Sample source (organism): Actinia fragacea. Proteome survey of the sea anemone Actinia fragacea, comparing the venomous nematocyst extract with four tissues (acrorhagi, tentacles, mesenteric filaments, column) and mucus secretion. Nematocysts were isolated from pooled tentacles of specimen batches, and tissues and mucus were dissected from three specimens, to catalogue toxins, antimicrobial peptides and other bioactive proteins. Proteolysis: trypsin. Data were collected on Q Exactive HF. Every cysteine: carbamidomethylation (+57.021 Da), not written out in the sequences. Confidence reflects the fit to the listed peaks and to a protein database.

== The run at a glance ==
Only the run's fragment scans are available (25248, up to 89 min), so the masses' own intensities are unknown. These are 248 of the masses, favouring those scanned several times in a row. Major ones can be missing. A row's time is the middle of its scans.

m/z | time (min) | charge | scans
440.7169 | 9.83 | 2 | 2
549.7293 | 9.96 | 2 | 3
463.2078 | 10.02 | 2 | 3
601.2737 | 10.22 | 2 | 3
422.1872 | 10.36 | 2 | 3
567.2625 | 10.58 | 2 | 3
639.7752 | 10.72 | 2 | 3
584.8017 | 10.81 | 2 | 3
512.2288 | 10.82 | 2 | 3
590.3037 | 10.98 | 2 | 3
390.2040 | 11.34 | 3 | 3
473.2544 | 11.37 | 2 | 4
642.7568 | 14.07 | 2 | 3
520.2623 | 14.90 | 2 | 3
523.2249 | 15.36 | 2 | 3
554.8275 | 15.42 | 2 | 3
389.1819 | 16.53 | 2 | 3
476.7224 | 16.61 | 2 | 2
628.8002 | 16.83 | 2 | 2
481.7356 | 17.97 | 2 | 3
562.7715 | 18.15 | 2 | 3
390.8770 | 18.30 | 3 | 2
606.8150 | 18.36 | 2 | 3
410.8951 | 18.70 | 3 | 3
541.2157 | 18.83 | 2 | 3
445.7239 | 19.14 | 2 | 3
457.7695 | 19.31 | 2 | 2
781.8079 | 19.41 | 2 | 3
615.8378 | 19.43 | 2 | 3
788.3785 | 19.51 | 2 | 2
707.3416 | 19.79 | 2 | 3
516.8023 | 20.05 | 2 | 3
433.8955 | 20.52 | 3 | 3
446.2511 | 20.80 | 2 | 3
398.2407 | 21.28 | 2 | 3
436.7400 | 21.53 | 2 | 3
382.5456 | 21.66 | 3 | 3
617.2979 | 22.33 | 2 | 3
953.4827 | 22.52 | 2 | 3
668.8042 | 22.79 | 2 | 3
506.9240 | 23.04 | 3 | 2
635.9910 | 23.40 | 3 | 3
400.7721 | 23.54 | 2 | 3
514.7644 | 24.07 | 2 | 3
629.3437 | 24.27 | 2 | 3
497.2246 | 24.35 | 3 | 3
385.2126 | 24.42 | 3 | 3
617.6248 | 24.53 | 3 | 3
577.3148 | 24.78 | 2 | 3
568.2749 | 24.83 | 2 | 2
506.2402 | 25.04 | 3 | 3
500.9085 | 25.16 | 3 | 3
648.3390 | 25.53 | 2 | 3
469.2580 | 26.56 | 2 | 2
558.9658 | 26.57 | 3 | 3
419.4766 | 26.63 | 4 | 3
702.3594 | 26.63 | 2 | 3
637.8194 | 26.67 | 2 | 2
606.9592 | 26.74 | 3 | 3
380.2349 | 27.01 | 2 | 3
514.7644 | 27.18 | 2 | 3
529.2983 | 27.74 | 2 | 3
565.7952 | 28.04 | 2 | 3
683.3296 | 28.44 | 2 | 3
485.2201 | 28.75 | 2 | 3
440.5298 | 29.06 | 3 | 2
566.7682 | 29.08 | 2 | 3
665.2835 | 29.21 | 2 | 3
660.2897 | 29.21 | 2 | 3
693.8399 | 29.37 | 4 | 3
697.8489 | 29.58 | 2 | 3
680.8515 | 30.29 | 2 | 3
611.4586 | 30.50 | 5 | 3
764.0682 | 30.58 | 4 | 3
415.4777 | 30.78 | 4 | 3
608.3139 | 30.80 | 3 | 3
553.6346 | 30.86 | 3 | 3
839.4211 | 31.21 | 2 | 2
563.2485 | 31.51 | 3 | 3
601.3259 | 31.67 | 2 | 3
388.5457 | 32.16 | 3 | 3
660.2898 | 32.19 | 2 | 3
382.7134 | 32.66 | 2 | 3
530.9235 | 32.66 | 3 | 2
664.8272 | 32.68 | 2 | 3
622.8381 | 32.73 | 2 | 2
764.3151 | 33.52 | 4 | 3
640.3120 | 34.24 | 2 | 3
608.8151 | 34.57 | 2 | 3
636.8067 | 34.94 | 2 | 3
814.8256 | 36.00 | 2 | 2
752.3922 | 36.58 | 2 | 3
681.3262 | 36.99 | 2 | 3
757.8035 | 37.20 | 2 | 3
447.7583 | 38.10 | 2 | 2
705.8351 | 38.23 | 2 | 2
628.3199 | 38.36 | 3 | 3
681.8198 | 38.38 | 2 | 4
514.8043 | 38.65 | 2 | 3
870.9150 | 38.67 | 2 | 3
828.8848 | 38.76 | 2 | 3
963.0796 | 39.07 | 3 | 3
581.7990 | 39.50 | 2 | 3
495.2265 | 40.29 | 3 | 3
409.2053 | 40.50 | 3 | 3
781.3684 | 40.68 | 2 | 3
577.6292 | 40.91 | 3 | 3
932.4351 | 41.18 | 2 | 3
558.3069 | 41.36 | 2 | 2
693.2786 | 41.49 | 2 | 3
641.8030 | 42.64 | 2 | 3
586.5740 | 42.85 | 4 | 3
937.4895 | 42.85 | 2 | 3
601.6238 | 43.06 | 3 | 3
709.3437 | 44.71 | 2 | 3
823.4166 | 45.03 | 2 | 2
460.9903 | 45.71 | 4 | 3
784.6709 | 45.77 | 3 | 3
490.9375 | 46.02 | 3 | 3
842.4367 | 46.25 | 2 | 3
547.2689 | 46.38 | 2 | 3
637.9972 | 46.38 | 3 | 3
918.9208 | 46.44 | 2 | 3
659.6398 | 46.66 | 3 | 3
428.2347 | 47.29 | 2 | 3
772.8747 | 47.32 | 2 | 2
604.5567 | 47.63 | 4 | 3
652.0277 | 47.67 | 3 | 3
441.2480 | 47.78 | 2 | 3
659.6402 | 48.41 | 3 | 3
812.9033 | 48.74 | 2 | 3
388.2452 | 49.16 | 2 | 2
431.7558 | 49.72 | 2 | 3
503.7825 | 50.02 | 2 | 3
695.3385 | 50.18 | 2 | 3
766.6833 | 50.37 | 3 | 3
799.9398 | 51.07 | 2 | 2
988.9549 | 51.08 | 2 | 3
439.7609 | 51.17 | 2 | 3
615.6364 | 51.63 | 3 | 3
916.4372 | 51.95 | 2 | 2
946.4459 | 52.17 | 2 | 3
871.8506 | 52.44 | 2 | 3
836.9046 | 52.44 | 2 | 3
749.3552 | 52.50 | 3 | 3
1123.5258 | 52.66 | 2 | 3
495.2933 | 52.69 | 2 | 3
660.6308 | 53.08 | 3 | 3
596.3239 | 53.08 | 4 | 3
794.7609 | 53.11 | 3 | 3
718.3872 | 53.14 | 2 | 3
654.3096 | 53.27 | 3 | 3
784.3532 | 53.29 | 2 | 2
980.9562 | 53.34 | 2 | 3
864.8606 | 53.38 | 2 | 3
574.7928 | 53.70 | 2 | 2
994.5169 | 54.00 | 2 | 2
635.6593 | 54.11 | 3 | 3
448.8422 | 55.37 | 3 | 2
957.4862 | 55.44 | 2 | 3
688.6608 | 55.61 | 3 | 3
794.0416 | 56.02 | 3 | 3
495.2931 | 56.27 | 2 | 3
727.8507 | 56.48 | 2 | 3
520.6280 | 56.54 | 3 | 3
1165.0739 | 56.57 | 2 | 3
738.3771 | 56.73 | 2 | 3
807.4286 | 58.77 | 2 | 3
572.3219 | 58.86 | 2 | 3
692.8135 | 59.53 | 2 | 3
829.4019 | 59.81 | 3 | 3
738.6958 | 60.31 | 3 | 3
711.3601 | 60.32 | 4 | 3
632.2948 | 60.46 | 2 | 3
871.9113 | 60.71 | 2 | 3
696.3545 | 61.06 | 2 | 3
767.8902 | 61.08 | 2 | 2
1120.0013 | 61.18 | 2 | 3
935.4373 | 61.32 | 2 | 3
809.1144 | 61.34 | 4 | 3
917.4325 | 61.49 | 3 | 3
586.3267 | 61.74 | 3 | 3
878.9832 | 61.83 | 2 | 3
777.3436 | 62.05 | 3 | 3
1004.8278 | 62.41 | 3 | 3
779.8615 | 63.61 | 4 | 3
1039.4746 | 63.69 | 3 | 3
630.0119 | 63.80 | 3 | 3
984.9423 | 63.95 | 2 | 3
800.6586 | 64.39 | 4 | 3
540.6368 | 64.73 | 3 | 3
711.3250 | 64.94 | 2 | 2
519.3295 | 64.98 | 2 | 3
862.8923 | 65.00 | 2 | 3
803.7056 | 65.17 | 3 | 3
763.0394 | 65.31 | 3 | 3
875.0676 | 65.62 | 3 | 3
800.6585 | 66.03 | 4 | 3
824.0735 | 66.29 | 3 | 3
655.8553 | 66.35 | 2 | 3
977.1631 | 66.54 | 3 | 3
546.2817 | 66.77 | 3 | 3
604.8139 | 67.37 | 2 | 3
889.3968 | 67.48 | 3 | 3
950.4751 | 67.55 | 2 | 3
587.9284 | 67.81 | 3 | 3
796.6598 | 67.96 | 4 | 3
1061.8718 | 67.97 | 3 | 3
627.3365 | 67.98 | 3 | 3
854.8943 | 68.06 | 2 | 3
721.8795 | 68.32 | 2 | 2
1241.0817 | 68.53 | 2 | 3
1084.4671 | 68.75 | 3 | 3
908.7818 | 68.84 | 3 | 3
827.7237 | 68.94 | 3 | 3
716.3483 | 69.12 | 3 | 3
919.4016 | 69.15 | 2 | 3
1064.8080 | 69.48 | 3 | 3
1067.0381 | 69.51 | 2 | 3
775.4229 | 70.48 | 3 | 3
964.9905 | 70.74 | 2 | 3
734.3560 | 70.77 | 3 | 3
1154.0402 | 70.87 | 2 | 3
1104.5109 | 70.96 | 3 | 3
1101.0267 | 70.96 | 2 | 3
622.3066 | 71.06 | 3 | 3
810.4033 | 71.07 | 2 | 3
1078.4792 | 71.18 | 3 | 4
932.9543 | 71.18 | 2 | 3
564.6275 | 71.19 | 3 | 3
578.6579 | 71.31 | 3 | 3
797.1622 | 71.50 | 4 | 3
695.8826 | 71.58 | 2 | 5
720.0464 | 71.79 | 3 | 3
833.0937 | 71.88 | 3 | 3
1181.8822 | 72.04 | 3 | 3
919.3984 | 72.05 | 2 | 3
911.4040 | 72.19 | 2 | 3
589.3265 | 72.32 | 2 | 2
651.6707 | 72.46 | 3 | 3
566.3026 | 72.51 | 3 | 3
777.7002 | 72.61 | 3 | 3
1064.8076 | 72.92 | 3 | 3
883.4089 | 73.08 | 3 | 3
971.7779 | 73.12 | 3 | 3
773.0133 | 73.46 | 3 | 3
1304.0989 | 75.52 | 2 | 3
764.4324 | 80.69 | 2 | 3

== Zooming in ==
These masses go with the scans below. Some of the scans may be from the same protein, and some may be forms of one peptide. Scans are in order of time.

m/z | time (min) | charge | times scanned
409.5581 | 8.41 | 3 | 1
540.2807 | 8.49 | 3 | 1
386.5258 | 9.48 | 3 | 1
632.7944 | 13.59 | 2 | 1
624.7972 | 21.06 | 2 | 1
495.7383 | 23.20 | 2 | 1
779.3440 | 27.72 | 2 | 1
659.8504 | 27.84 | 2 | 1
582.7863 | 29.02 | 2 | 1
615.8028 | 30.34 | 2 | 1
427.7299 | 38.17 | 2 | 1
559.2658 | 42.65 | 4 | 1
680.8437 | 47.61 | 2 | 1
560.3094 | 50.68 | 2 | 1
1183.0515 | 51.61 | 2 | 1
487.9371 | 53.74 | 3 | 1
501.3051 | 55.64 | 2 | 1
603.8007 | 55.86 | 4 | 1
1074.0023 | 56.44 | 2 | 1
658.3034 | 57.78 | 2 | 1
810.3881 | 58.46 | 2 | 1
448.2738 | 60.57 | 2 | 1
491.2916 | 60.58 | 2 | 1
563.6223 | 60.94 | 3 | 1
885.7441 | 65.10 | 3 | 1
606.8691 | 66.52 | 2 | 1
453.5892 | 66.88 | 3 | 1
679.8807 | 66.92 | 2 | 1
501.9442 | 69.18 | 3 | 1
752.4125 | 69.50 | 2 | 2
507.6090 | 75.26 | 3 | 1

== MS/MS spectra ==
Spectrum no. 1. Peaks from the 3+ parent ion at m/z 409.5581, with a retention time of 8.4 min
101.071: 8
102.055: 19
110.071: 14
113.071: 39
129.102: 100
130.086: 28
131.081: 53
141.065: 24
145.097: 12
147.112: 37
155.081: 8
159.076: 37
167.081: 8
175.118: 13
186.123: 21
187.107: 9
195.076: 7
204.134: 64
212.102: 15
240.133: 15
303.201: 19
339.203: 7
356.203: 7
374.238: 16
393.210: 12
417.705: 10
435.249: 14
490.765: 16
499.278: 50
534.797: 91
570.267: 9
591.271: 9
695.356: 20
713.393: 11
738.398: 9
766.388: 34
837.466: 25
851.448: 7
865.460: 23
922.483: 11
Assignments:
- y_1, 147.112
- y_2, 204.134
- y_3, 303.201
- y_4, 374.238
- y_8, 713.393
- y_9(2+), 435.249
- y_10(2+), 499.278
- y_11(2+), 534.797
- b_2, 159.076
- y_1-18, 129.102
- y_1-17, 130.086
- y_2-18, 186.123
- y_2-17, 187.107
- y_10-17(2+), 490.765
- b_2-18, 141.065
- b_3-18, 212.102
- a_2, 131.081
- internal-AQR, 356.203
- immonium Q, 101.071
Putative peptide: GTAQRPNGAAVGK (very strong, 99%)
Protein: small monomeric GTPase (LOC116296690, A0A6P8HYX7, Actinia tenebrosa)

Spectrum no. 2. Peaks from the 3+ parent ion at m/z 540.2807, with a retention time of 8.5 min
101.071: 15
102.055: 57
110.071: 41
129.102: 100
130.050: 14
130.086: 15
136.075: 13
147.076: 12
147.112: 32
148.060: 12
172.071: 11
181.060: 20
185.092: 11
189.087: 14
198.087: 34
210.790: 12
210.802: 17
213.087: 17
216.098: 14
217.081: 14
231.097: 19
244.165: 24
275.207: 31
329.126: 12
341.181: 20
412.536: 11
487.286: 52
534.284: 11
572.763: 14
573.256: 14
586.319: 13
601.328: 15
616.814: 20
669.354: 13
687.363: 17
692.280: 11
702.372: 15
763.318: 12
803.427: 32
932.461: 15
Assignments:
- y_1, 147.112
- y_2, 275.207
- y_4, 487.286
- y_5, 601.328
- y_6, 702.372
- y_7, 803.427
- y_8, 932.461
- b_5, 586.319
- b_6, 687.363
- y_1-18, 129.102
- y_1-17, 130.086
- b_6-18, 669.354
- internal-PDK, 341.181
- immonium Q, 101.071
- immonium E, 102.055
Putative peptide: KLSEQTETTNPDKK (very strong, 99%)
Protein: protein-serine/threonine phosphatase (LOC116293605, A0A6P8HKL3, Actinia tenebrosa)

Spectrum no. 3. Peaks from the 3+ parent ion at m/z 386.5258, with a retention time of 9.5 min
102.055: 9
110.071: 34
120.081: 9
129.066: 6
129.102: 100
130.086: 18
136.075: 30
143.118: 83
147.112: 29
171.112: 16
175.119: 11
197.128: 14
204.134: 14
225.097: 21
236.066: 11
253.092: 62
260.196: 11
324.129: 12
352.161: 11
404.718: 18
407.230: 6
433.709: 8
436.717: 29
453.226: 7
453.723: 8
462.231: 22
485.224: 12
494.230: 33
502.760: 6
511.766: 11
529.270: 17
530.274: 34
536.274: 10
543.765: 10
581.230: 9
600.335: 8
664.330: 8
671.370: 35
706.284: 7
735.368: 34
Assignments:
- y_1, 147.112
- y_2, 260.196
- y_3, 407.230
- y_4, 536.274
- y_5, 664.330
- y_6, 735.368
- y_7(2+), 436.717
- y_9(2+), 543.765
- b_2, 171.112
- b_5, 494.230
- y_1-18, 129.102
- y_1-17, 130.086
- y_5-64, 600.335
- y_6-64, 671.370
- y_7-64(2+), 404.718
- y_8-18(2+), 485.224
- y_9-64(2+), 511.766
- a_2, 143.118
- internal-DHA, 324.129
- internal-VDH, 352.161
- immonium E, 102.055
- immonium H, 110.071
Putative peptide: AVDHAQEM(ox)LK (very strong, 99%)
Protein: Tetraspanin (LOC116305692, A0A6P8IWL4, Actinia tenebrosa)

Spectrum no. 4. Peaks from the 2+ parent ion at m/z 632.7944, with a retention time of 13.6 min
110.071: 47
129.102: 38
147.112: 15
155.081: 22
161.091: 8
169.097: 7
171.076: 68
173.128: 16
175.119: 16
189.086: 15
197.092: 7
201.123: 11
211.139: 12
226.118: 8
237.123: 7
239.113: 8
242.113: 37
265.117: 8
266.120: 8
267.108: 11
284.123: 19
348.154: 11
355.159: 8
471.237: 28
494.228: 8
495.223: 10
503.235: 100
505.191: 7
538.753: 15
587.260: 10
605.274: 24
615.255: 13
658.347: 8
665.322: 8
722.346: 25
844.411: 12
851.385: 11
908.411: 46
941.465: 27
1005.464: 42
Assignments:
- y_1, 147.112
- y_4, 495.223
- y_6, 665.322
- y_7, 722.346
- y_8, 851.385
- y_9, 908.411
- y_10, 1005.464
- y_10(2+), 503.235
- y_11(2+), 538.753
- b_2, 189.086
- y_1-18, 129.102
- y_7-64, 658.347
- y_9-64, 844.411
- y_10-64, 941.465
- y_10-64(2+), 471.237
- y_10-18(2+), 494.228
- b_2-18, 171.076
- b_3-18, 242.113
- a_2, 161.091
- internal-PG, 155.081
- internal-AP, 169.097
- internal-APG, 226.118
- internal-PGE, 284.123
- internal-IM(ox)S, 348.154
- internal-APGE, 355.159
Putative peptide: STAPGEGGIM(ox)SNK (very strong, 99%)
Protein: Translocon-associated protein subunit beta (LOC116306644, A0A6P8IZF9, Actinia tenebrosa)

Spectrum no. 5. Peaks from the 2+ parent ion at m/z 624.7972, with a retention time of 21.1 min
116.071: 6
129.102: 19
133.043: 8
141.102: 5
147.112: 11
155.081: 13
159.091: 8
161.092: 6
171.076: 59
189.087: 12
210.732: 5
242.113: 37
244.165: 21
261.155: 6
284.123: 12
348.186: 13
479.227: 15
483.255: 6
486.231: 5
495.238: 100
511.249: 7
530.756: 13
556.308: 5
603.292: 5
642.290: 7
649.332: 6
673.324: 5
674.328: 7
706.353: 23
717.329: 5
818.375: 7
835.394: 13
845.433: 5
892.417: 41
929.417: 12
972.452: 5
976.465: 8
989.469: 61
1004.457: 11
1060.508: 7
Relative to scan 4, this peptide measures about 15.99 Da lighter. The peaks in common include scan 4's b_2 and y_1. Shifted by that mass: that scan's y_4 to 479.227, y_6 to 649.332, y_7 to 706.353, y_8 to 835.394, y_9 to 892.417.
Assignments:
- y_1, 147.112
- y_2, 261.155
- y_3, 348.186
- y_4, 479.227
- y_6, 649.332
- y_7, 706.353
- y_8, 835.394
- y_9, 892.417
- y_10, 989.469
- y_10(2+), 495.238
- y_11, 1060.508
- y_11(2+), 530.756
- b_2, 189.087
- y_1-18, 129.102
- y_8-17, 818.375
- y_10-17, 972.452
- y_10-18(2+), 486.231
- b_2-18, 171.076
- b_3-18, 242.113
- a_2, 161.092
- internal-PG, 155.081
- internal-PGE, 284.123
- internal-PGEGGI, 511.249
Putative peptide: STAPGEGGIMSNK (very strong, 99%)
Protein: Translocon-associated protein subunit beta (LOC116306644, A0A6P8IZF9, Actinia tenebrosa)

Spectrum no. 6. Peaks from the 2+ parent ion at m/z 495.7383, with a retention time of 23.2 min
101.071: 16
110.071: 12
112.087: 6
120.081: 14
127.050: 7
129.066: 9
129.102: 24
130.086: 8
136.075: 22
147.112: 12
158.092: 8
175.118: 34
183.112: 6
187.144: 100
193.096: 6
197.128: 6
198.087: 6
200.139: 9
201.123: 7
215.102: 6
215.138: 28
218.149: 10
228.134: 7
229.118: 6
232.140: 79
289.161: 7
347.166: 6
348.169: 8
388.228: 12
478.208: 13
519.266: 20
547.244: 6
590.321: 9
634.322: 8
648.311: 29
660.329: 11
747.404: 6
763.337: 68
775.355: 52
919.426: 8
Assignments:
- y_1, 175.118
- y_2, 289.161
- y_3, 388.228
- y_4, 519.266
- y_5, 648.311
- y_6, 763.337
- y_8, 919.426
- b_2, 129.066
- b_3, 228.134
- y_1-17, 158.092
- a_2, 101.071
- a_3, 200.139
- immonium R-17, 112.087
Putative peptide: AGVDEMVNR (very strong, 99%)
Protein: Carnitine O-palmitoyltransferase 2, mitochondrial-like (LOC116303285, A0A6P8IP86, Actinia tenebrosa)

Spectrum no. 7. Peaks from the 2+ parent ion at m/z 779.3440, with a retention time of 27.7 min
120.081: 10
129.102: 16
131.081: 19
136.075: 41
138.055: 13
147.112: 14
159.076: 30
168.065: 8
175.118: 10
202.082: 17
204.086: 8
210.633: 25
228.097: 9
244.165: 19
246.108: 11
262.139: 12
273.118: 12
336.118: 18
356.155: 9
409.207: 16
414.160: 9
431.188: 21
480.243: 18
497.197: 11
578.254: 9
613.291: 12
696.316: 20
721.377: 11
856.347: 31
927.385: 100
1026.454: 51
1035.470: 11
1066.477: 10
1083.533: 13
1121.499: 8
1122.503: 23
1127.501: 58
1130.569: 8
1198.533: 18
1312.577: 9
Assignments:
- y_1, 147.112
- y_2, 262.139
- y_3, 409.207
- y_4, 480.243
- y_6, 696.316
- y_7, 856.347
- y_8, 927.385
- y_9, 1026.454
- y_10, 1127.501
- y_11, 1198.533
- y_12, 1312.577
- b_2, 159.076
- b_3, 246.108
- b_5, 431.188
- y_1-18, 129.102
- b_3-18, 228.097
- b_5-17, 414.160
- b_7-18, 613.291
- a_2, 131.081
- internal-SN, 202.082
- internal-ASN, 273.118
- immonium F, 120.081
Putative peptide: SASNATVACSEAFDK (very strong, 99%)
Protein: Carnitine O-palmitoyltransferase 2, mitochondrial-like (LOC116303285, A0A6P8IP86, Actinia tenebrosa)

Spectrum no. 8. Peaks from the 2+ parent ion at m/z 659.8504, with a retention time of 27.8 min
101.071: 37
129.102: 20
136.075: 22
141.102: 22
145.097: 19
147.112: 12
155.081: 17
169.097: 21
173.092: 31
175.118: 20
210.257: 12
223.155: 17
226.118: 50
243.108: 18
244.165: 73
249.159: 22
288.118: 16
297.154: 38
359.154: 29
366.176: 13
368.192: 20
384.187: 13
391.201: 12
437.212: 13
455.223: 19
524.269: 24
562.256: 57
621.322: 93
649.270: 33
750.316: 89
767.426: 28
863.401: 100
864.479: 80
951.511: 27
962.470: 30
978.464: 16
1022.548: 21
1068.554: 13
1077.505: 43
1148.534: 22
Assignments:
- y_1, 147.112
- y_2, 244.165
- y_7, 767.426
- y_8, 864.479
- y_9, 951.511
- y_10, 1022.548
- b_2, 169.097
- b_3, 297.154
- b_4, 368.192
- b_5, 455.223
- y_1-18, 129.102
- b_5-18, 437.212
- a_2, 141.102
- internal-PQAS, 384.187
- internal-PPTLD, 524.269
- internal-PPPTLD, 621.322
- immonium Q, 101.071
Putative peptide: APQASPPPTLDPK (strong, 90%)
Protein: E3 ubiquitin-protein ligase XIAP-like (LOC116293821, A0A6P8HN91, Actinia tenebrosa)

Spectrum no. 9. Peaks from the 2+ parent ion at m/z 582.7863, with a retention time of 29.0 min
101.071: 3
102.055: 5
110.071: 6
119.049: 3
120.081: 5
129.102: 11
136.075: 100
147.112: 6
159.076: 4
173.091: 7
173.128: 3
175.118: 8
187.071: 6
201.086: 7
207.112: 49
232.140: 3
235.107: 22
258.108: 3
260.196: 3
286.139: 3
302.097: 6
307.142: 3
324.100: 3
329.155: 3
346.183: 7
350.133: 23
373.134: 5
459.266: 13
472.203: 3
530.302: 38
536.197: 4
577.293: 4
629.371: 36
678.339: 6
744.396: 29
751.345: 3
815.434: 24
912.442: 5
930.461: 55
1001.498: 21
Assignments:
- y_1, 175.118
- y_2, 232.140
- y_3, 346.183
- y_4, 459.266
- y_5, 530.302
- y_6, 629.371
- y_7, 744.396
- y_8, 815.434
- y_9, 930.461
- y_10, 1001.498
- b_2, 235.107
- b_3, 350.133
- b_5, 536.197
- y_3-17, 329.155
- y_9-18, 912.442
- a_2, 207.112
- internal-AD-28, 159.076
- internal-AD, 187.071
- internal-ADA, 258.108
- internal-ADV, 286.139
- internal-DAD, 302.097
- internal-ADAD, 373.134
- immonium Y, 136.075
Putative peptide: YADADVALNGR (very strong, 99%)
Protein: Uncharacterized protein LOC116297910 (LOC116297910, A0A6P8I3Q6, Actinia tenebrosa)

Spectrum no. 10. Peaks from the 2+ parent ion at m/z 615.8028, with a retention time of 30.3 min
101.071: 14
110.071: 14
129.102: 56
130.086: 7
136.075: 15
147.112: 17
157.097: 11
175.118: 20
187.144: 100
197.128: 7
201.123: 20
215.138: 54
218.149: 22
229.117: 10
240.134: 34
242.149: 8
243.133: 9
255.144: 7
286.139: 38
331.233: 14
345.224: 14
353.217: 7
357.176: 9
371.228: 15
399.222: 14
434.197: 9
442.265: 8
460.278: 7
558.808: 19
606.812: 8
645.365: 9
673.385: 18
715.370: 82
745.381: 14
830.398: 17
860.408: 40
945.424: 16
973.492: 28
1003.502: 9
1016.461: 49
Assignments:
- y_1, 175.118
- y_4, 434.197
- y_7, 715.370
- y_8, 830.398
- y_9, 945.424
- y_10, 1016.461
- b_2, 215.138
- b_2-18, 197.128
- a_2, 187.144
- internal-LS, 201.123
Putative peptide: TLADDPALSGDR (very strong, 99%)
Protein: E3 ubiquitin-protein ligase XIAP-like (LOC116293821, A0A6P8HN91, Actinia tenebrosa)

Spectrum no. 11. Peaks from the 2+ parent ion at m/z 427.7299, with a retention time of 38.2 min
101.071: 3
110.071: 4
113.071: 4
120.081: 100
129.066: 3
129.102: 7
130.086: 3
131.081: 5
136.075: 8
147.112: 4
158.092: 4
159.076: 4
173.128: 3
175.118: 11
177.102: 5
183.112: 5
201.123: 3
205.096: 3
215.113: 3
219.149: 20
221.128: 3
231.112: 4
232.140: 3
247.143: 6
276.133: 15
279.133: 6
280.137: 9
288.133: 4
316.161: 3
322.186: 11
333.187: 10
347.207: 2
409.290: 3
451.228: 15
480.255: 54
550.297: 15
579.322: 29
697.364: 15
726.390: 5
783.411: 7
Assignments:
- y_1, 175.118
- y_2, 232.140
- y_3, 333.187
- y_4, 480.255
- y_5, 579.322
- y_6, 726.390
- y_7, 783.411
- b_2, 129.066
- b_3, 276.133
- y_1-17, 158.092
- y_2-17, 215.113
- y_3-17, 316.161
- a_2, 101.071
- internal-TG-28, 131.081
- internal-TG, 159.076
- internal-GF-28, 177.102
- internal-GF, 205.096
- internal-FV-28, 219.149
- internal-FV, 247.143
- immonium F, 120.081
Putative peptide: AGFVFTGR (very strong, 99%)
Protein: E3 ubiquitin-protein ligase XIAP-like (LOC116293821, A0A6P8HN91, Actinia tenebrosa)

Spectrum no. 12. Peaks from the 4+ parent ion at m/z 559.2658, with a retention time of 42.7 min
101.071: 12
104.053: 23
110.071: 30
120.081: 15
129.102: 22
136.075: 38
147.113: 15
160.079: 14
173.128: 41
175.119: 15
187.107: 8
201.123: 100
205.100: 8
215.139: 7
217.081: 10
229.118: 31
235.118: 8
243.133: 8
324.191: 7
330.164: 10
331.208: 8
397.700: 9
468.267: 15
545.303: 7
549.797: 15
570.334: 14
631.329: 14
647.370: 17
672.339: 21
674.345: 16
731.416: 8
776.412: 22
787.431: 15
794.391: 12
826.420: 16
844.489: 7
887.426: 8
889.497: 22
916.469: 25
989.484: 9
Assignments:
- y_1, 147.113
- y_7, 826.420
- y_8, 989.484
- y_11(2+), 672.339
- y_15(2+), 887.426
- y_1-18, 129.102
- a_2, 205.100
- internal-TDI, 330.164
- immonium Q, 101.071
- immonium M, 104.053
- immonium H, 110.071
- immonium Y, 136.075
Putative peptide: MTDIDVTDPEKYPHMQSVK (strong, 90%)
Protein: U6 snRNA-associated Sm-like protein LSm2 (LOC116289196, A0A6P8H6B6, Actinia tenebrosa)

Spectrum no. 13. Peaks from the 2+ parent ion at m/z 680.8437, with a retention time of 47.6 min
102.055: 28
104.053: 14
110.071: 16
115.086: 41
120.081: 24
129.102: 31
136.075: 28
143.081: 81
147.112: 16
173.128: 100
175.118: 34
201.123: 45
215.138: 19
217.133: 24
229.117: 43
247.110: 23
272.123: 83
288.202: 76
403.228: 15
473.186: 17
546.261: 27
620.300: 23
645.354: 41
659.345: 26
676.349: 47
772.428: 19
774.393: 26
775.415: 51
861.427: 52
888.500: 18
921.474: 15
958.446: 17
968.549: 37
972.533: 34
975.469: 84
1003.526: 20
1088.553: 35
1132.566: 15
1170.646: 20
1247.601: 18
Assignments:
- y_1, 147.112
- y_6, 676.349
- y_7, 775.415
- y_8, 888.500
- y_9, 1003.526
- y_10, 1132.566
- y_11, 1247.601
- b_2, 229.117
- b_4, 473.186
- y_1-18, 129.102
- a_2, 201.123
- immonium E, 102.055
Putative peptide: LDEDLVTEEGLK (very strong, 99%)
Protein: protein-serine/threonine phosphatase (LOC116293605, A0A6P8HKL3, Actinia tenebrosa)
Likely co-fragmented peptide: AAELNSELEDLR (2+, m/z 680.34): b_2 143.081, y_1 175.118, b_3 272.123, y_2 288.202, y_3 403.228, y_5 645.354, y_6 774.393, y_7 861.427, y_8 975.469, y_9 1088.553

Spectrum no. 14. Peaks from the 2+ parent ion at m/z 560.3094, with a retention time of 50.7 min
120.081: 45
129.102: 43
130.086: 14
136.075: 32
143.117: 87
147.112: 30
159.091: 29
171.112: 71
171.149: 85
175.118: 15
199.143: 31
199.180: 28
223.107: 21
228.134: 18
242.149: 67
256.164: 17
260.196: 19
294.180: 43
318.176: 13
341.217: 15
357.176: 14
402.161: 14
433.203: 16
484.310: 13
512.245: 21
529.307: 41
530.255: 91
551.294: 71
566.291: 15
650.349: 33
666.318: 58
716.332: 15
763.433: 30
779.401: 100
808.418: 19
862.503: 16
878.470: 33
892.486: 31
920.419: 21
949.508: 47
Assignments:
- y_1, 175.118
- y_4, 551.294
- y_5, 666.318
- y_6, 779.401
- y_7, 878.470
- y_8, 949.508
- b_2, 171.112
- b_3, 242.149
- b_4, 341.217
- a_2, 143.117
- immonium Y, 136.075
Putative peptide: GIAVLDVNYR (very strong, 99%)
Protein: Uncharacterized protein LOC116297910 (LOC116297910, A0A6P8I3Q6, Actinia tenebrosa)

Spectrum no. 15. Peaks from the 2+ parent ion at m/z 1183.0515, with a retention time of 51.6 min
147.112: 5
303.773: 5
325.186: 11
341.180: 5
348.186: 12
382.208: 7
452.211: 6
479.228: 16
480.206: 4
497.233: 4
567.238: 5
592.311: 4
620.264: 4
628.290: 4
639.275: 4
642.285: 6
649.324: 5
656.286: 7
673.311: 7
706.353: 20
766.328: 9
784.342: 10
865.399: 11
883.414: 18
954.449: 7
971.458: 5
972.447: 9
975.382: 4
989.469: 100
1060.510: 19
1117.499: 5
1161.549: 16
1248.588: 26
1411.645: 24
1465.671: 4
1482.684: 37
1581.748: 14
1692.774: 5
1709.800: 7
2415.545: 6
Relative to scan 5, this peptide measures about 1116.51 Da heavier. Recurring here: scan 5's y_1, y_3, y_4, y_6, y_7, y_10 and y_11.
Assignments:
- y_1, 147.112
- y_3, 348.186
- y_4, 479.228
- y_5, 592.311
- y_6, 649.324
- y_7, 706.353
- y_10, 989.469
- y_11, 1060.510
- y_12, 1161.549
- y_13, 1248.588
- y_14, 1411.645
- y_15, 1482.684
- y_16, 1581.748
- y_17, 1709.800
- b_7, 656.286
- b_8, 784.342
- b_9, 883.414
- b_10, 954.449
- b_11, 1117.499
- y_10-18, 971.458
- y_10-17, 972.447
- y_15-17, 1465.671
- y_17-17, 1692.774
- b_8-18, 766.328
- b_9-18, 865.399
- a_7, 628.290
- internal-PVQ, 325.186
- internal-GPVQ, 382.208
Putative peptide: ASEDGPVQVAYSTAPGEGGIMSNK (very strong, 99%)
Protein: Translocon-associated protein subunit beta (LOC116306644, A0A6P8IZF9, Actinia tenebrosa)

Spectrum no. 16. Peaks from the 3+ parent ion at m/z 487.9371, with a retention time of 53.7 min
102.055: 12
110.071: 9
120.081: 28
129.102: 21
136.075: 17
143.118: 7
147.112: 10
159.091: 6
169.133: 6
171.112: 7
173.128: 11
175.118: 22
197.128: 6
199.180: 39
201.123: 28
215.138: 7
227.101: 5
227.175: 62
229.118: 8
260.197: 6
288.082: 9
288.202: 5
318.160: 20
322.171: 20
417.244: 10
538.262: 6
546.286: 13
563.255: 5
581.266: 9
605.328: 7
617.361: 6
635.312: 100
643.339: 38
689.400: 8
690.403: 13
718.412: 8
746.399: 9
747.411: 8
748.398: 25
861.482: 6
Assignments:
- y_1, 175.118
- y_3, 417.244
- y_4, 546.286
- y_5, 643.339
- y_5(2+), 322.171
- b_5, 605.328
- b_6, 718.412
- immonium E, 102.055
- immonium F, 120.081
Putative peptide: KLEFSLTPELER (very strong, 99%)
Protein: Carnitine O-palmitoyltransferase 2, mitochondrial-like (LOC116303285, A0A6P8IP86, Actinia tenebrosa)

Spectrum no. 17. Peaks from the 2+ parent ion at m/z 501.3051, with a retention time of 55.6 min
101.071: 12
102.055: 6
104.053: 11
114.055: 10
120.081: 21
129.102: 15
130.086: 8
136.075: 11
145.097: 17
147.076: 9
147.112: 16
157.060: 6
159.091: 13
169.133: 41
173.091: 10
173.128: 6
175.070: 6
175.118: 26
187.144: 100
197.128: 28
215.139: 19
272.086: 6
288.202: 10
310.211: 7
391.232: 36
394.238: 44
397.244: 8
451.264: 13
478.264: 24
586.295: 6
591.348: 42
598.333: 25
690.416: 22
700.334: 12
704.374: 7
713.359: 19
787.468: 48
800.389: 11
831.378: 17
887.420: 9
Assignments:
- y_1, 147.112
- y_3, 391.232
- y_4, 478.264
- y_5, 591.348
- y_6, 690.416
- y_7, 787.468
- y_7(2+), 394.238
- b_2, 215.139
- y_1-18, 129.102
- y_1-17, 130.086
- b_2-18, 197.128
- a_2, 187.144
- internal-LPV, 310.211
- internal-PVIS, 397.244
- immonium F, 120.081
Putative peptide: TLPVISPFK (very strong, 99%)
Protein: Uncharacterized protein LOC116305325 (LOC116305325, A0A6P8IVQ3, Actinia tenebrosa)

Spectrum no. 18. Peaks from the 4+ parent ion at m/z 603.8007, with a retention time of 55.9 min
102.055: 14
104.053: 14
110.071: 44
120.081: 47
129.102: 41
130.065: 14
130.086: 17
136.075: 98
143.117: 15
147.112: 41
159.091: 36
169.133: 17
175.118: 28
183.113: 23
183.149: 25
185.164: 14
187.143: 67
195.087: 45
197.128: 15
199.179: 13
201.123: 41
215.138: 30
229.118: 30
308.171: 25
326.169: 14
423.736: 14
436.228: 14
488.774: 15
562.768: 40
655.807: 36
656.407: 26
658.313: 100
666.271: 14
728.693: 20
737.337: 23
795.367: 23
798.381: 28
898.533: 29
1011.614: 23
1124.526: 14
Assignments:
- y_1, 175.118
- y_6, 658.313
- y_7, 795.367
- y_10, 1124.526
- y_10(2+), 562.768
- y_11(2+), 655.807
- y_12(2+), 737.337
- y_19(3+), 728.693
- b_2, 229.118
- b_3, 326.169
- a_2, 201.123
- immonium E, 102.055
- immonium H, 110.071
- immonium Y, 136.075
- immonium W, 159.091
Putative peptide: LDPLDKGTVYWSELHPEEAGR (strong, 90%)
Protein: Uncharacterized protein LOC116297910 (LOC116297910, A0A6P8I3Q6, Actinia tenebrosa)

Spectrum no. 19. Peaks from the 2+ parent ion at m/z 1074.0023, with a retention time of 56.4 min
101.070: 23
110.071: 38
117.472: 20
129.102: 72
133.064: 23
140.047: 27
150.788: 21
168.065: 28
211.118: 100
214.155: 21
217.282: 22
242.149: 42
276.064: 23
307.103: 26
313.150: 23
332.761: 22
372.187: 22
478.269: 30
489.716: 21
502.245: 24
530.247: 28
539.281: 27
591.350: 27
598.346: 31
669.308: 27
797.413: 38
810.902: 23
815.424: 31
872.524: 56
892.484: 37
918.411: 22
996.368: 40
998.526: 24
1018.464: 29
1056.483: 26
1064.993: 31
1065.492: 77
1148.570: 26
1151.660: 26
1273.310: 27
Assignments: no ion series assigned
Putative peptide: no peptide assigned

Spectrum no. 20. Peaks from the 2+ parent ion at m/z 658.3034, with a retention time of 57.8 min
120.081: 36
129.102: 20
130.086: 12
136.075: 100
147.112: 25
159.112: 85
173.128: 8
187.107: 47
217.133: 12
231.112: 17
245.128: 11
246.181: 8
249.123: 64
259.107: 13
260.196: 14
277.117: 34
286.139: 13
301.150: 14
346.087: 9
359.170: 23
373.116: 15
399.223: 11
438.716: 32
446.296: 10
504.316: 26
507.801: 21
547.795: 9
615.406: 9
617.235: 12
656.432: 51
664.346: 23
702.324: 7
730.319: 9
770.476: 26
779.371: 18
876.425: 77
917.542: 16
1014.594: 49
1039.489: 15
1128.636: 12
Assignments:
- y_1, 147.112
- y_2, 260.196
- y_4, 504.316
- y_5, 664.346
- y_6, 779.371
- y_7, 876.425
- y_7(2+), 438.716
- y_8, 1039.489
- b_2, 277.117
- y_1-18, 129.102
- y_1-17, 130.086
- b_2-18, 259.107
- a_2, 249.123
- internal-PF-28, 217.133
- internal-PF, 245.128
- internal-PDC, 373.116
- internal-PDCPF, 617.235
- internal-PDCPFL, 730.319
- immonium F, 120.081
- immonium Y, 136.075
Putative peptide: EFYPDCPFLK (very strong, 99%)
Protein: E3 ubiquitin-protein ligase XIAP-like (LOC116293821, A0A6P8HN91, Actinia tenebrosa)
Likely co-fragmented peptide: SVNPFNPITVVK (2+, m/z 657.87): b_2 187.107, y_2 246.181, b_3 301.150, y_4 446.296, y_6 656.432, y_7 770.476, y_8 917.542, y_9 1014.594, y_10 1128.636

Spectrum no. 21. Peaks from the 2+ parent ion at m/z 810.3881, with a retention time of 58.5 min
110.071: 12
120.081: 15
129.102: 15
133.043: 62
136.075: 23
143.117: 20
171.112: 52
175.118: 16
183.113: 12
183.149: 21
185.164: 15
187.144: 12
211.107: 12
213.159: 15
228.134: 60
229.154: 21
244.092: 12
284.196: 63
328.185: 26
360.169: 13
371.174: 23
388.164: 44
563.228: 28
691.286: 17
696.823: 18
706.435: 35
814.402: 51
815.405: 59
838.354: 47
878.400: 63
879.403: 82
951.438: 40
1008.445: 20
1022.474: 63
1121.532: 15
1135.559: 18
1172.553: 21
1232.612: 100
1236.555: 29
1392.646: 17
Assignments:
- y_5, 563.228
- y_6, 691.286
- y_7, 838.354
- y_8, 951.438
- y_9, 1022.474
- y_10, 1135.559
- y_11, 1232.612
- y_12, 1392.646
- y_12(2+), 696.823
- b_2, 228.134
- b_3, 388.164
- y_1-18, 129.102
- b_2-17, 211.107
- a_3, 360.169
- internal-CPI, 371.174
- immonium F, 120.081
- immonium C(cam), 133.043
Putative peptide: LNCPIALFQGDEDK (very strong, 99%)
Protein: Uncharacterized protein LOC116297910 (LOC116297910, A0A6P8I3Q6, Actinia tenebrosa)

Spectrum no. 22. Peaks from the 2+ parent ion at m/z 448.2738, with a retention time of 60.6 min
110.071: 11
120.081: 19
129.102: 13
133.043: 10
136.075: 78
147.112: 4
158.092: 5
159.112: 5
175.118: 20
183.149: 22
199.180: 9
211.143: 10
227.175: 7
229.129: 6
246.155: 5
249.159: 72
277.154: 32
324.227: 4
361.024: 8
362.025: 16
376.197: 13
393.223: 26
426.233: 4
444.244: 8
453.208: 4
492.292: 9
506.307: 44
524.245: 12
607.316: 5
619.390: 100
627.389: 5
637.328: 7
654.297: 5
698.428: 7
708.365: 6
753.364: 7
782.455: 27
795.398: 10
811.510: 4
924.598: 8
Assignments:
- y_1, 175.118
- y_2, 246.155
- y_3, 393.223
- y_4, 506.307
- y_5, 619.390
- y_6, 782.455
- b_2, 277.154
- y_1-17, 158.092
- y_2-17, 229.129
- y_3-17, 376.197
- a_2, 249.159
- internal-LI-28, 199.180
- internal-LI, 227.175
- immonium F, 120.081
- immonium Y, 136.075
Putative peptide: LYLIFAR (very strong, 99%)
Protein: Ferric-chelate reductase 1 (LOC116290120, A0A6P8HD28, Actinia tenebrosa)

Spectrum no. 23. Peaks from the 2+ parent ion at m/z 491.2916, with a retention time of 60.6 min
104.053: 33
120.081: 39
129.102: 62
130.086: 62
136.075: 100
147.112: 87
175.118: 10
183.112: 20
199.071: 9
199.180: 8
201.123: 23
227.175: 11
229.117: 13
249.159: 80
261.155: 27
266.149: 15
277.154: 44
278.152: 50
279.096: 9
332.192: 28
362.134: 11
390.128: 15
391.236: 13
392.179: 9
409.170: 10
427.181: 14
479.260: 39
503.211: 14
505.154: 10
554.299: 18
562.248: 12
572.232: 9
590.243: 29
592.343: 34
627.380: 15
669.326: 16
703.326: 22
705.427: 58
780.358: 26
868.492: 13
Assignments:
- y_1, 147.112
- y_3, 261.155
- y_4, 332.192
- y_5, 479.260
- y_6, 592.343
- y_7, 705.427
- y_8, 868.492
- b_2, 277.154
- y_1-18, 129.102
- y_1-17, 130.086
- a_2, 249.159
- internal-LL-28, 199.180
- internal-LL, 227.175
- immonium F, 120.081
- immonium Y, 136.075
Putative peptide: LYLLFAGGK (very strong, 99%)
Protein: Ferric-chelate reductase 1 (LOC116290120, A0A6P8HD28, Actinia tenebrosa)

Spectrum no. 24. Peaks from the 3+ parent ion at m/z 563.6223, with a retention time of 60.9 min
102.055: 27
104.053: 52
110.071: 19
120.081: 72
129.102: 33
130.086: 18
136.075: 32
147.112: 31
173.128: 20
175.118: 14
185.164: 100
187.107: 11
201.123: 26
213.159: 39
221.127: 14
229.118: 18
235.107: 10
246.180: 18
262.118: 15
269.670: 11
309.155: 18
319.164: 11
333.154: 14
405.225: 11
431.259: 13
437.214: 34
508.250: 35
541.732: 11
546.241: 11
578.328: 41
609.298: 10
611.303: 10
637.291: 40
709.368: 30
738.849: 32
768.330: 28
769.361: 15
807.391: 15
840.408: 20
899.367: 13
Assignments:
- y_1, 147.112
- y_2, 246.180
- y_4, 431.259
- y_5, 578.328
- y_6, 709.368
- y_7, 840.408
- y_13(2+), 738.849
- b_2, 213.159
- y_1-18, 129.102
- y_1-17, 130.086
- a_2, 185.164
- internal-FN, 262.118
- internal-PPN, 309.155
- internal-FNA, 333.154
- internal-PPNQ, 437.214
- internal-PPNQA, 508.250
- internal-PPNQAE, 637.291
- immonium E, 102.055
- immonium M, 104.053
- immonium F, 120.081
Putative peptide: IVPPNQAEMMFNAVK (very strong, 99%)
Protein: Uncharacterized protein LOC116297910 (LOC116297910, A0A6P8I3Q6, Actinia tenebrosa)

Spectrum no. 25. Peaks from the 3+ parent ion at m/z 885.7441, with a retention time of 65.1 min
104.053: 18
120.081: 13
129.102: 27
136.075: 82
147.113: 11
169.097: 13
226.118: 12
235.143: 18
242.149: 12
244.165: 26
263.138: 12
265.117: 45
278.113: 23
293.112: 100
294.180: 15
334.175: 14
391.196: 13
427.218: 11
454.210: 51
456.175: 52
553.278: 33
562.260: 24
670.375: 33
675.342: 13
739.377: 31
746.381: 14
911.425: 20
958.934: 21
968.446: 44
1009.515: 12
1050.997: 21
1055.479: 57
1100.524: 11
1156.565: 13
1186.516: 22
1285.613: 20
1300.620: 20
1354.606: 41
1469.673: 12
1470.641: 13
Assignments:
- y_1, 147.113
- y_2, 294.180
- y_3, 454.210
- y_4, 553.278
- y_8, 911.425
- y_9, 968.446
- y_10, 1055.479
- y_11, 1186.516
- y_13, 1354.606
- y_21(2+), 1100.524
- b_2, 293.112
- b_3, 456.175
- y_1-18, 129.102
- a_2, 265.117
- internal-PA, 169.097
- internal-YV-28, 235.143
- internal-ALG, 242.149
- internal-YV, 263.138
- internal-YVA, 334.175
- internal-FN(deam)K, 391.196
- immonium M, 104.053
- immonium F, 120.081
- immonium Y, 136.075
Putative peptide: YEYVALGFN(deam)KDPAMSGGDSVVCFK (strong, 90%)
Protein: Ferric-chelate reductase 1 (LOC116290120, A0A6P8HD28, Actinia tenebrosa)

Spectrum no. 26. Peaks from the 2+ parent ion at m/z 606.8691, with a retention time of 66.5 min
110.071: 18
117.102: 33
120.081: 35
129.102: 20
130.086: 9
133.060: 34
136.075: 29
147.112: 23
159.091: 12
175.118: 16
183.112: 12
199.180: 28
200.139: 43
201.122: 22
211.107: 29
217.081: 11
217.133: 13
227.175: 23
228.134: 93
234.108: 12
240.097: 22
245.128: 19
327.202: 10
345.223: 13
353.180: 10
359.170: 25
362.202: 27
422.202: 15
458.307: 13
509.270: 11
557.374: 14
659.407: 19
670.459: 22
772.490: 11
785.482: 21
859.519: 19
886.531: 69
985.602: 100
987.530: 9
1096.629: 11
Assignments:
- y_1, 175.118
- y_3, 345.223
- y_4, 458.307
- y_5, 557.374
- y_6, 670.459
- y_7, 785.482
- y_8, 886.531
- y_9, 985.602
- b_2, 228.134
- b_3, 327.202
- y_10-17, 1096.629
- b_2-17, 211.107
- a_2, 200.139
- internal-VT-18, 183.112
- internal-VT, 201.122
- internal-TD, 217.081
Putative peptide: VQVTDLVLGIR (very strong, 99%)
Protein: Uncharacterized protein LOC116305325 (LOC116305325, A0A6P8IVQ3, Actinia tenebrosa)

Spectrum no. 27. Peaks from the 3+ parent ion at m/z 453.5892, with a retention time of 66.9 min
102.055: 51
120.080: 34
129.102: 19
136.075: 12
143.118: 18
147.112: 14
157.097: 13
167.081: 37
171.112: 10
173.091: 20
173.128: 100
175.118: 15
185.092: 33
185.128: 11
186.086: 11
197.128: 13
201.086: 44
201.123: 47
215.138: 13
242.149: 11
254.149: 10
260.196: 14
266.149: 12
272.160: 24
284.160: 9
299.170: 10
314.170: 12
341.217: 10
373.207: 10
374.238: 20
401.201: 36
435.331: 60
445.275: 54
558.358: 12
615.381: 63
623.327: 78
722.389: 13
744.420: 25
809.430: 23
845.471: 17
Assignments:
- y_1, 147.112
- y_2, 260.196
- y_3, 374.238
- y_4, 445.275
- y_5, 558.358
- y_6, 615.381
- y_7, 744.420
- y_8, 845.471
- b_2, 201.123
- b_3, 272.160
- b_4, 401.201
- y_1-18, 129.102
- b_3-18, 254.149
- a_2, 173.128
- a_4, 373.207
- internal-GL-28, 143.118
- internal-GL, 171.112
- internal-AE-28, 173.091
- internal-LA, 185.128
- internal-AN, 186.086
- internal-IT-18, 197.128
- internal-AE, 201.086
- internal-IT, 215.138
- internal-GLA, 242.149
- internal-LAN, 299.170
- internal-LAE, 314.170
- immonium E, 102.055
Putative peptide: SLAEITEGLANLK (very strong, 99%)
Protein: E3 ubiquitin-protein ligase XIAP-like (LOC116293821, A0A6P8HN91, Actinia tenebrosa)

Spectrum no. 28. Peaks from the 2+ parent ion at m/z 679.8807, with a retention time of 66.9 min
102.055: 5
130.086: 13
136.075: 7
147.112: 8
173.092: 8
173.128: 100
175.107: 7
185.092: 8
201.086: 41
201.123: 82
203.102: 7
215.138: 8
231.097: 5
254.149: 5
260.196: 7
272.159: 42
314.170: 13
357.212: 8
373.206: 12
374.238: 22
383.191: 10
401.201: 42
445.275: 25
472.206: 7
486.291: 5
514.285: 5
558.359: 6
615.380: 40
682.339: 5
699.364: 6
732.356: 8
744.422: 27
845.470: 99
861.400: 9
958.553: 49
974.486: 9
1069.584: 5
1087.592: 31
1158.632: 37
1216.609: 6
Same neutral mass as scan 27, at another charge and at about the same time. Recurring here: scan 27's y_1, y_2, y_3, y_4, y_5, y_6, y_7 and y_8.
Assignments:
- y_1, 147.112
- y_2, 260.196
- y_3, 374.238
- y_4, 445.275
- y_5, 558.359
- y_6, 615.380
- y_7, 744.422
- y_8, 845.470
- y_9, 958.553
- y_10, 1087.592
- y_11, 1158.632
- b_2, 201.123
- b_3, 272.159
- b_4, 401.201
- b_5, 514.285
- y_1-17, 130.086
- y_3-17, 357.212
- y_10-18, 1069.584
- b_3-18, 254.149
- b_4-18, 383.191
- a_2, 173.128
- a_4, 373.206
- a_5, 486.291
- internal-AE-28, 173.092
- internal-AE, 201.086
- internal-TE-28, 203.102
- internal-IT, 215.138
- internal-TE, 231.097
- internal-LAE, 314.170
- immonium E, 102.055
Putative peptide: SLAEITEGLANLK (very strong, 99%)
Protein: E3 ubiquitin-protein ligase XIAP-like (LOC116293821, A0A6P8HN91, Actinia tenebrosa)

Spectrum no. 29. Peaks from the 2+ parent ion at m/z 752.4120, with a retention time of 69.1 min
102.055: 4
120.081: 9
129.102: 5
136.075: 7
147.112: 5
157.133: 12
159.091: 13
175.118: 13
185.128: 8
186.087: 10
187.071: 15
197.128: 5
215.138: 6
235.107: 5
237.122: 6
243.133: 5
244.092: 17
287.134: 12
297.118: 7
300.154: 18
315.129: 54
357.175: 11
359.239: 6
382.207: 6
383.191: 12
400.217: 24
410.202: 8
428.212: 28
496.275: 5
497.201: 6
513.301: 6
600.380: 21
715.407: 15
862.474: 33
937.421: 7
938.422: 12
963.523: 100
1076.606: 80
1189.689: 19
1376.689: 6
Assignments:
- y_1, 175.118
- y_3, 359.239
- y_5, 600.380
- y_6, 715.407
- y_7, 862.474
- y_8, 963.523
- y_9, 1076.606
- y_10, 1189.689
- b_3, 186.087
- b_4, 315.129
- b_5, 428.212
- b_4-18, 297.118
- b_5-18, 410.202
- a_4, 287.134
- a_5, 400.217
- internal-LA-28, 157.133
- internal-LA, 185.128
- internal-GE, 187.071
- internal-IT-18, 197.128
- internal-IT, 215.138
- internal-EI, 243.133
- internal-DQ, 244.092
- internal-GEI, 300.154
- internal-DQL, 357.175
- immonium E, 102.055
- immonium F, 120.081
Putative peptide: AGGEIITFDQLALR (very strong, 99%)
Protein: 60S ribosomal protein L18-like (LOC116304908, A0A6P8IWZ8, Actinia tenebrosa)

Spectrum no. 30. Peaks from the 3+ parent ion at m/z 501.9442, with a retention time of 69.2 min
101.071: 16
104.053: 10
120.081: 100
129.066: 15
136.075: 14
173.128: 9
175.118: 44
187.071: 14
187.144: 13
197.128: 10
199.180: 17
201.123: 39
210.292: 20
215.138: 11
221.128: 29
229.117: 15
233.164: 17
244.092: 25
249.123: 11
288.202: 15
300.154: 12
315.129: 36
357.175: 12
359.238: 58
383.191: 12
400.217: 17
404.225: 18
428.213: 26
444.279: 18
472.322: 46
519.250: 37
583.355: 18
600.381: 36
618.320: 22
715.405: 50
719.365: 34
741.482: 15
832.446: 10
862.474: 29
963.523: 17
Same neutral mass as scan 29, in a different charge state and at about the same time. The peaks in common include that scan's b_4, b_5, y_1, y_3, y_5, y_6, y_7 and y_8.
Assignments:
- y_1, 175.118
- y_2, 288.202
- y_3, 359.238
- y_4, 472.322
- y_5, 600.381
- y_6, 715.405
- y_7, 862.474
- y_8, 963.523
- b_2, 129.066
- b_4, 315.129
- b_5, 428.213
- y_5-17, 583.355
- a_2, 101.071
- a_5, 400.217
- internal-GE, 187.071
- internal-IT-28, 187.144
- internal-IT-18, 197.128
- internal-IT, 215.138
- internal-TF-28, 221.128
- internal-DQ, 244.092
- internal-TF, 249.123
- internal-GEI, 300.154
- internal-DQL, 357.175
- immonium F, 120.081
Putative peptide: AGGEIITFDQLALR (very strong, 99%)
Protein: 60S ribosomal protein L18-like (LOC116304908, A0A6P8IWZ8, Actinia tenebrosa)

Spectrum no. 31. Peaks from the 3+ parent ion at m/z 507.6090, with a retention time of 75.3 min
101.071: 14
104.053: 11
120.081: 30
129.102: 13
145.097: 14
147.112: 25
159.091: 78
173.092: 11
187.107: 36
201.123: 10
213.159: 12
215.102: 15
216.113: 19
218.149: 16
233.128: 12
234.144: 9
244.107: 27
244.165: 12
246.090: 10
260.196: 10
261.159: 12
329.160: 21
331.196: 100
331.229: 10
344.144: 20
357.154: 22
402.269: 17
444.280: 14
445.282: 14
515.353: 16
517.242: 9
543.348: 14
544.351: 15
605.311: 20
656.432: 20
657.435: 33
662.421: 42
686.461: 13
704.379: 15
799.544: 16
Assignments:
- y_1, 147.112
- y_2, 218.149
- y_3, 331.229
- y_4, 402.269
- y_5, 515.353
- y_6, 662.421
- b_2, 173.092
- b_5, 517.242
- y_1-18, 129.102
- y_2-17, 201.123
- a_2, 145.097
- internal-IFLA, 445.282
- immonium M, 104.053
- immonium F, 120.081
Putative peptide: TAMNVNDIFLAIAK (very strong, 99%)
Protein: small monomeric GTPase (LOC116296690, A0A6P8HYX7, Actinia tenebrosa)

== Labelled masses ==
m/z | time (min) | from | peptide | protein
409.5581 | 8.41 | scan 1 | GTAQRPNGAAVGK | small monomeric GTPase (A0A6P8HYX7)
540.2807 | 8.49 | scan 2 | KLSEQTETTNPDKK | protein-serine/threonine phosphatase (A0A6P8HKL3)
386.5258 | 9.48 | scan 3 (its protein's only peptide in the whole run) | AVDHAQEM(ox)LK | Tetraspanin (A0A6P8IWL4) (rests on one peptide)
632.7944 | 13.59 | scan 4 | STAPGEGGIM(ox)SNK | Translocon-associated protein subunit beta (A0A6P8IZF9)
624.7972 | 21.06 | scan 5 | STAPGEGGIMSNK | Translocon-associated protein subunit beta (A0A6P8IZF9)
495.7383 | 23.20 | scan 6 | AGVDEMVNR | Carnitine O-palmitoyltransferase 2, mitochondrial-like (A0A6P8IP86)
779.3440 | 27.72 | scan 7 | SASNATVACSEAFDK | Carnitine O-palmitoyltransferase 2, mitochondrial-like (A0A6P8IP86)
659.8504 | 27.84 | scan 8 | APQASPPPTLDPK | E3 ubiquitin-protein ligase XIAP-like (A0A6P8HN91)
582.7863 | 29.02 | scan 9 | YADADVALNGR | Uncharacterized protein LOC116297910 (A0A6P8I3Q6)
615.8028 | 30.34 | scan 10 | TLADDPALSGDR | E3 ubiquitin-protein ligase XIAP-like (A0A6P8HN91)
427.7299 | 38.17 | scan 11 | AGFVFTGR | E3 ubiquitin-protein ligase XIAP-like (A0A6P8HN91)
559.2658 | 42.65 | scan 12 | MTDIDVTDPEKYPHMQSVK | U6 snRNA-associated Sm-like protein LSm2 (A0A6P8H6B6)
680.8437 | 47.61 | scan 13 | LDEDLVTEEGLK | protein-serine/threonine phosphatase (A0A6P8HKL3)
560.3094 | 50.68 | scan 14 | GIAVLDVNYR | Uncharacterized protein LOC116297910 (A0A6P8I3Q6)
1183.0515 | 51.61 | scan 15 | ASEDGPVQVAYSTAPGEGGIMSNK | Translocon-associated protein subunit beta (A0A6P8IZF9)
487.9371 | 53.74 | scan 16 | KLEFSLTPELER | Carnitine O-palmitoyltransferase 2, mitochondrial-like (A0A6P8IP86)
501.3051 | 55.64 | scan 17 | TLPVISPFK | Uncharacterized protein LOC116305325 (A0A6P8IVQ3)
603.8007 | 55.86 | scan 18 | LDPLDKGTVYWSELHPEEAGR | Uncharacterized protein LOC116297910 (A0A6P8I3Q6)
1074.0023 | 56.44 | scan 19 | unlabelled | -
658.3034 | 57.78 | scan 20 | EFYPDCPFLK | E3 ubiquitin-protein ligase XIAP-like (A0A6P8HN91)
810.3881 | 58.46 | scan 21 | LNCPIALFQGDEDK | Uncharacterized protein LOC116297910 (A0A6P8I3Q6)
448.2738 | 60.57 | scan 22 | LYLIFAR | Ferric-chelate reductase 1 (A0A6P8HD28)
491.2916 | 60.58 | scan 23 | LYLLFAGGK | Ferric-chelate reductase 1 (A0A6P8HD28)
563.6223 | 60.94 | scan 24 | IVPPNQAEMMFNAVK | Uncharacterized protein LOC116297910 (A0A6P8I3Q6)
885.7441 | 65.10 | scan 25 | YEYVALGFN(deam)KDPAMSGGDSVVCFK | Ferric-chelate reductase 1 (A0A6P8HD28)
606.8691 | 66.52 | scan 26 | VQVTDLVLGIR | Uncharacterized protein LOC116305325 (A0A6P8IVQ3)
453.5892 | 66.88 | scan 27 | SLAEITEGLANLK | E3 ubiquitin-protein ligase XIAP-like (A0A6P8HN91)
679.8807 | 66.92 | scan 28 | SLAEITEGLANLK | E3 ubiquitin-protein ligase XIAP-like (A0A6P8HN91)
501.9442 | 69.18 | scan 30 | AGGEIITFDQLALR | 60S ribosomal protein L18-like (A0A6P8IWZ8)
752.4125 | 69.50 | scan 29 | AGGEIITFDQLALR | 60S ribosomal protein L18-like (A0A6P8IWZ8)
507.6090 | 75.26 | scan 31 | TAMNVNDIFLAIAK | small monomeric GTPase (A0A6P8HYX7)

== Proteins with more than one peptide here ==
- Scans 1 and 31: 2 peptides of small monomeric GTPase (LOC116296690, A0A6P8HYX7, Actinia tenebrosa). These scans cover residues 5-17 and 166-179 of its 216 residues.
- Scans 2 and 13: 2 peptides of protein-serine/threonine phosphatase (LOC116293605, A0A6P8HKL3, Actinia tenebrosa). These scans cover residues 98-109 and 482-495 of its 501 residues.
- Scans 4, 5 and 15: 2 peptides of Translocon-associated protein subunit beta (LOC116306644, A0A6P8IZF9, Actinia tenebrosa). These scans cover residues 117-140 of its 186 residues.
- Scans 6, 7 and 16: 3 peptides of Carnitine O-palmitoyltransferase 2, mitochondrial-like (LOC116303285, A0A6P8IP86, Actinia tenebrosa). These scans cover residues 430-441, 520-534 and 538-546 of its 673 residues.
- Scans 8, 10, 11, 20, 27 and 28: 5 peptides of E3 ubiquitin-protein ligase XIAP-like (LOC116293821, A0A6P8HN91, Actinia tenebrosa). These scans cover residues 120-132, 161-168, 196-205 and 285-309 of its 313 residues.
- Scans 9, 14, 18, 21 and 24: 5 peptides of Uncharacterized protein LOC116297910 (LOC116297910, A0A6P8I3Q6, Actinia tenebrosa). These scans cover residues 32-52, 127-137, 442-451 and 570-598 of its 654 residues.
- Scans 17 and 26: 2 peptides of Uncharacterized protein LOC116305325 (LOC116305325, A0A6P8IVQ3, Actinia tenebrosa). These scans cover residues 204-212 and 259-269 of its 487 residues.
- Scans 22, 23 and 25: 3 peptides of Ferric-chelate reductase 1 (LOC116290120, A0A6P8HD28, Actinia tenebrosa). These scans cover residues 67-90, 148-156 and 323-329 of its 624 residues.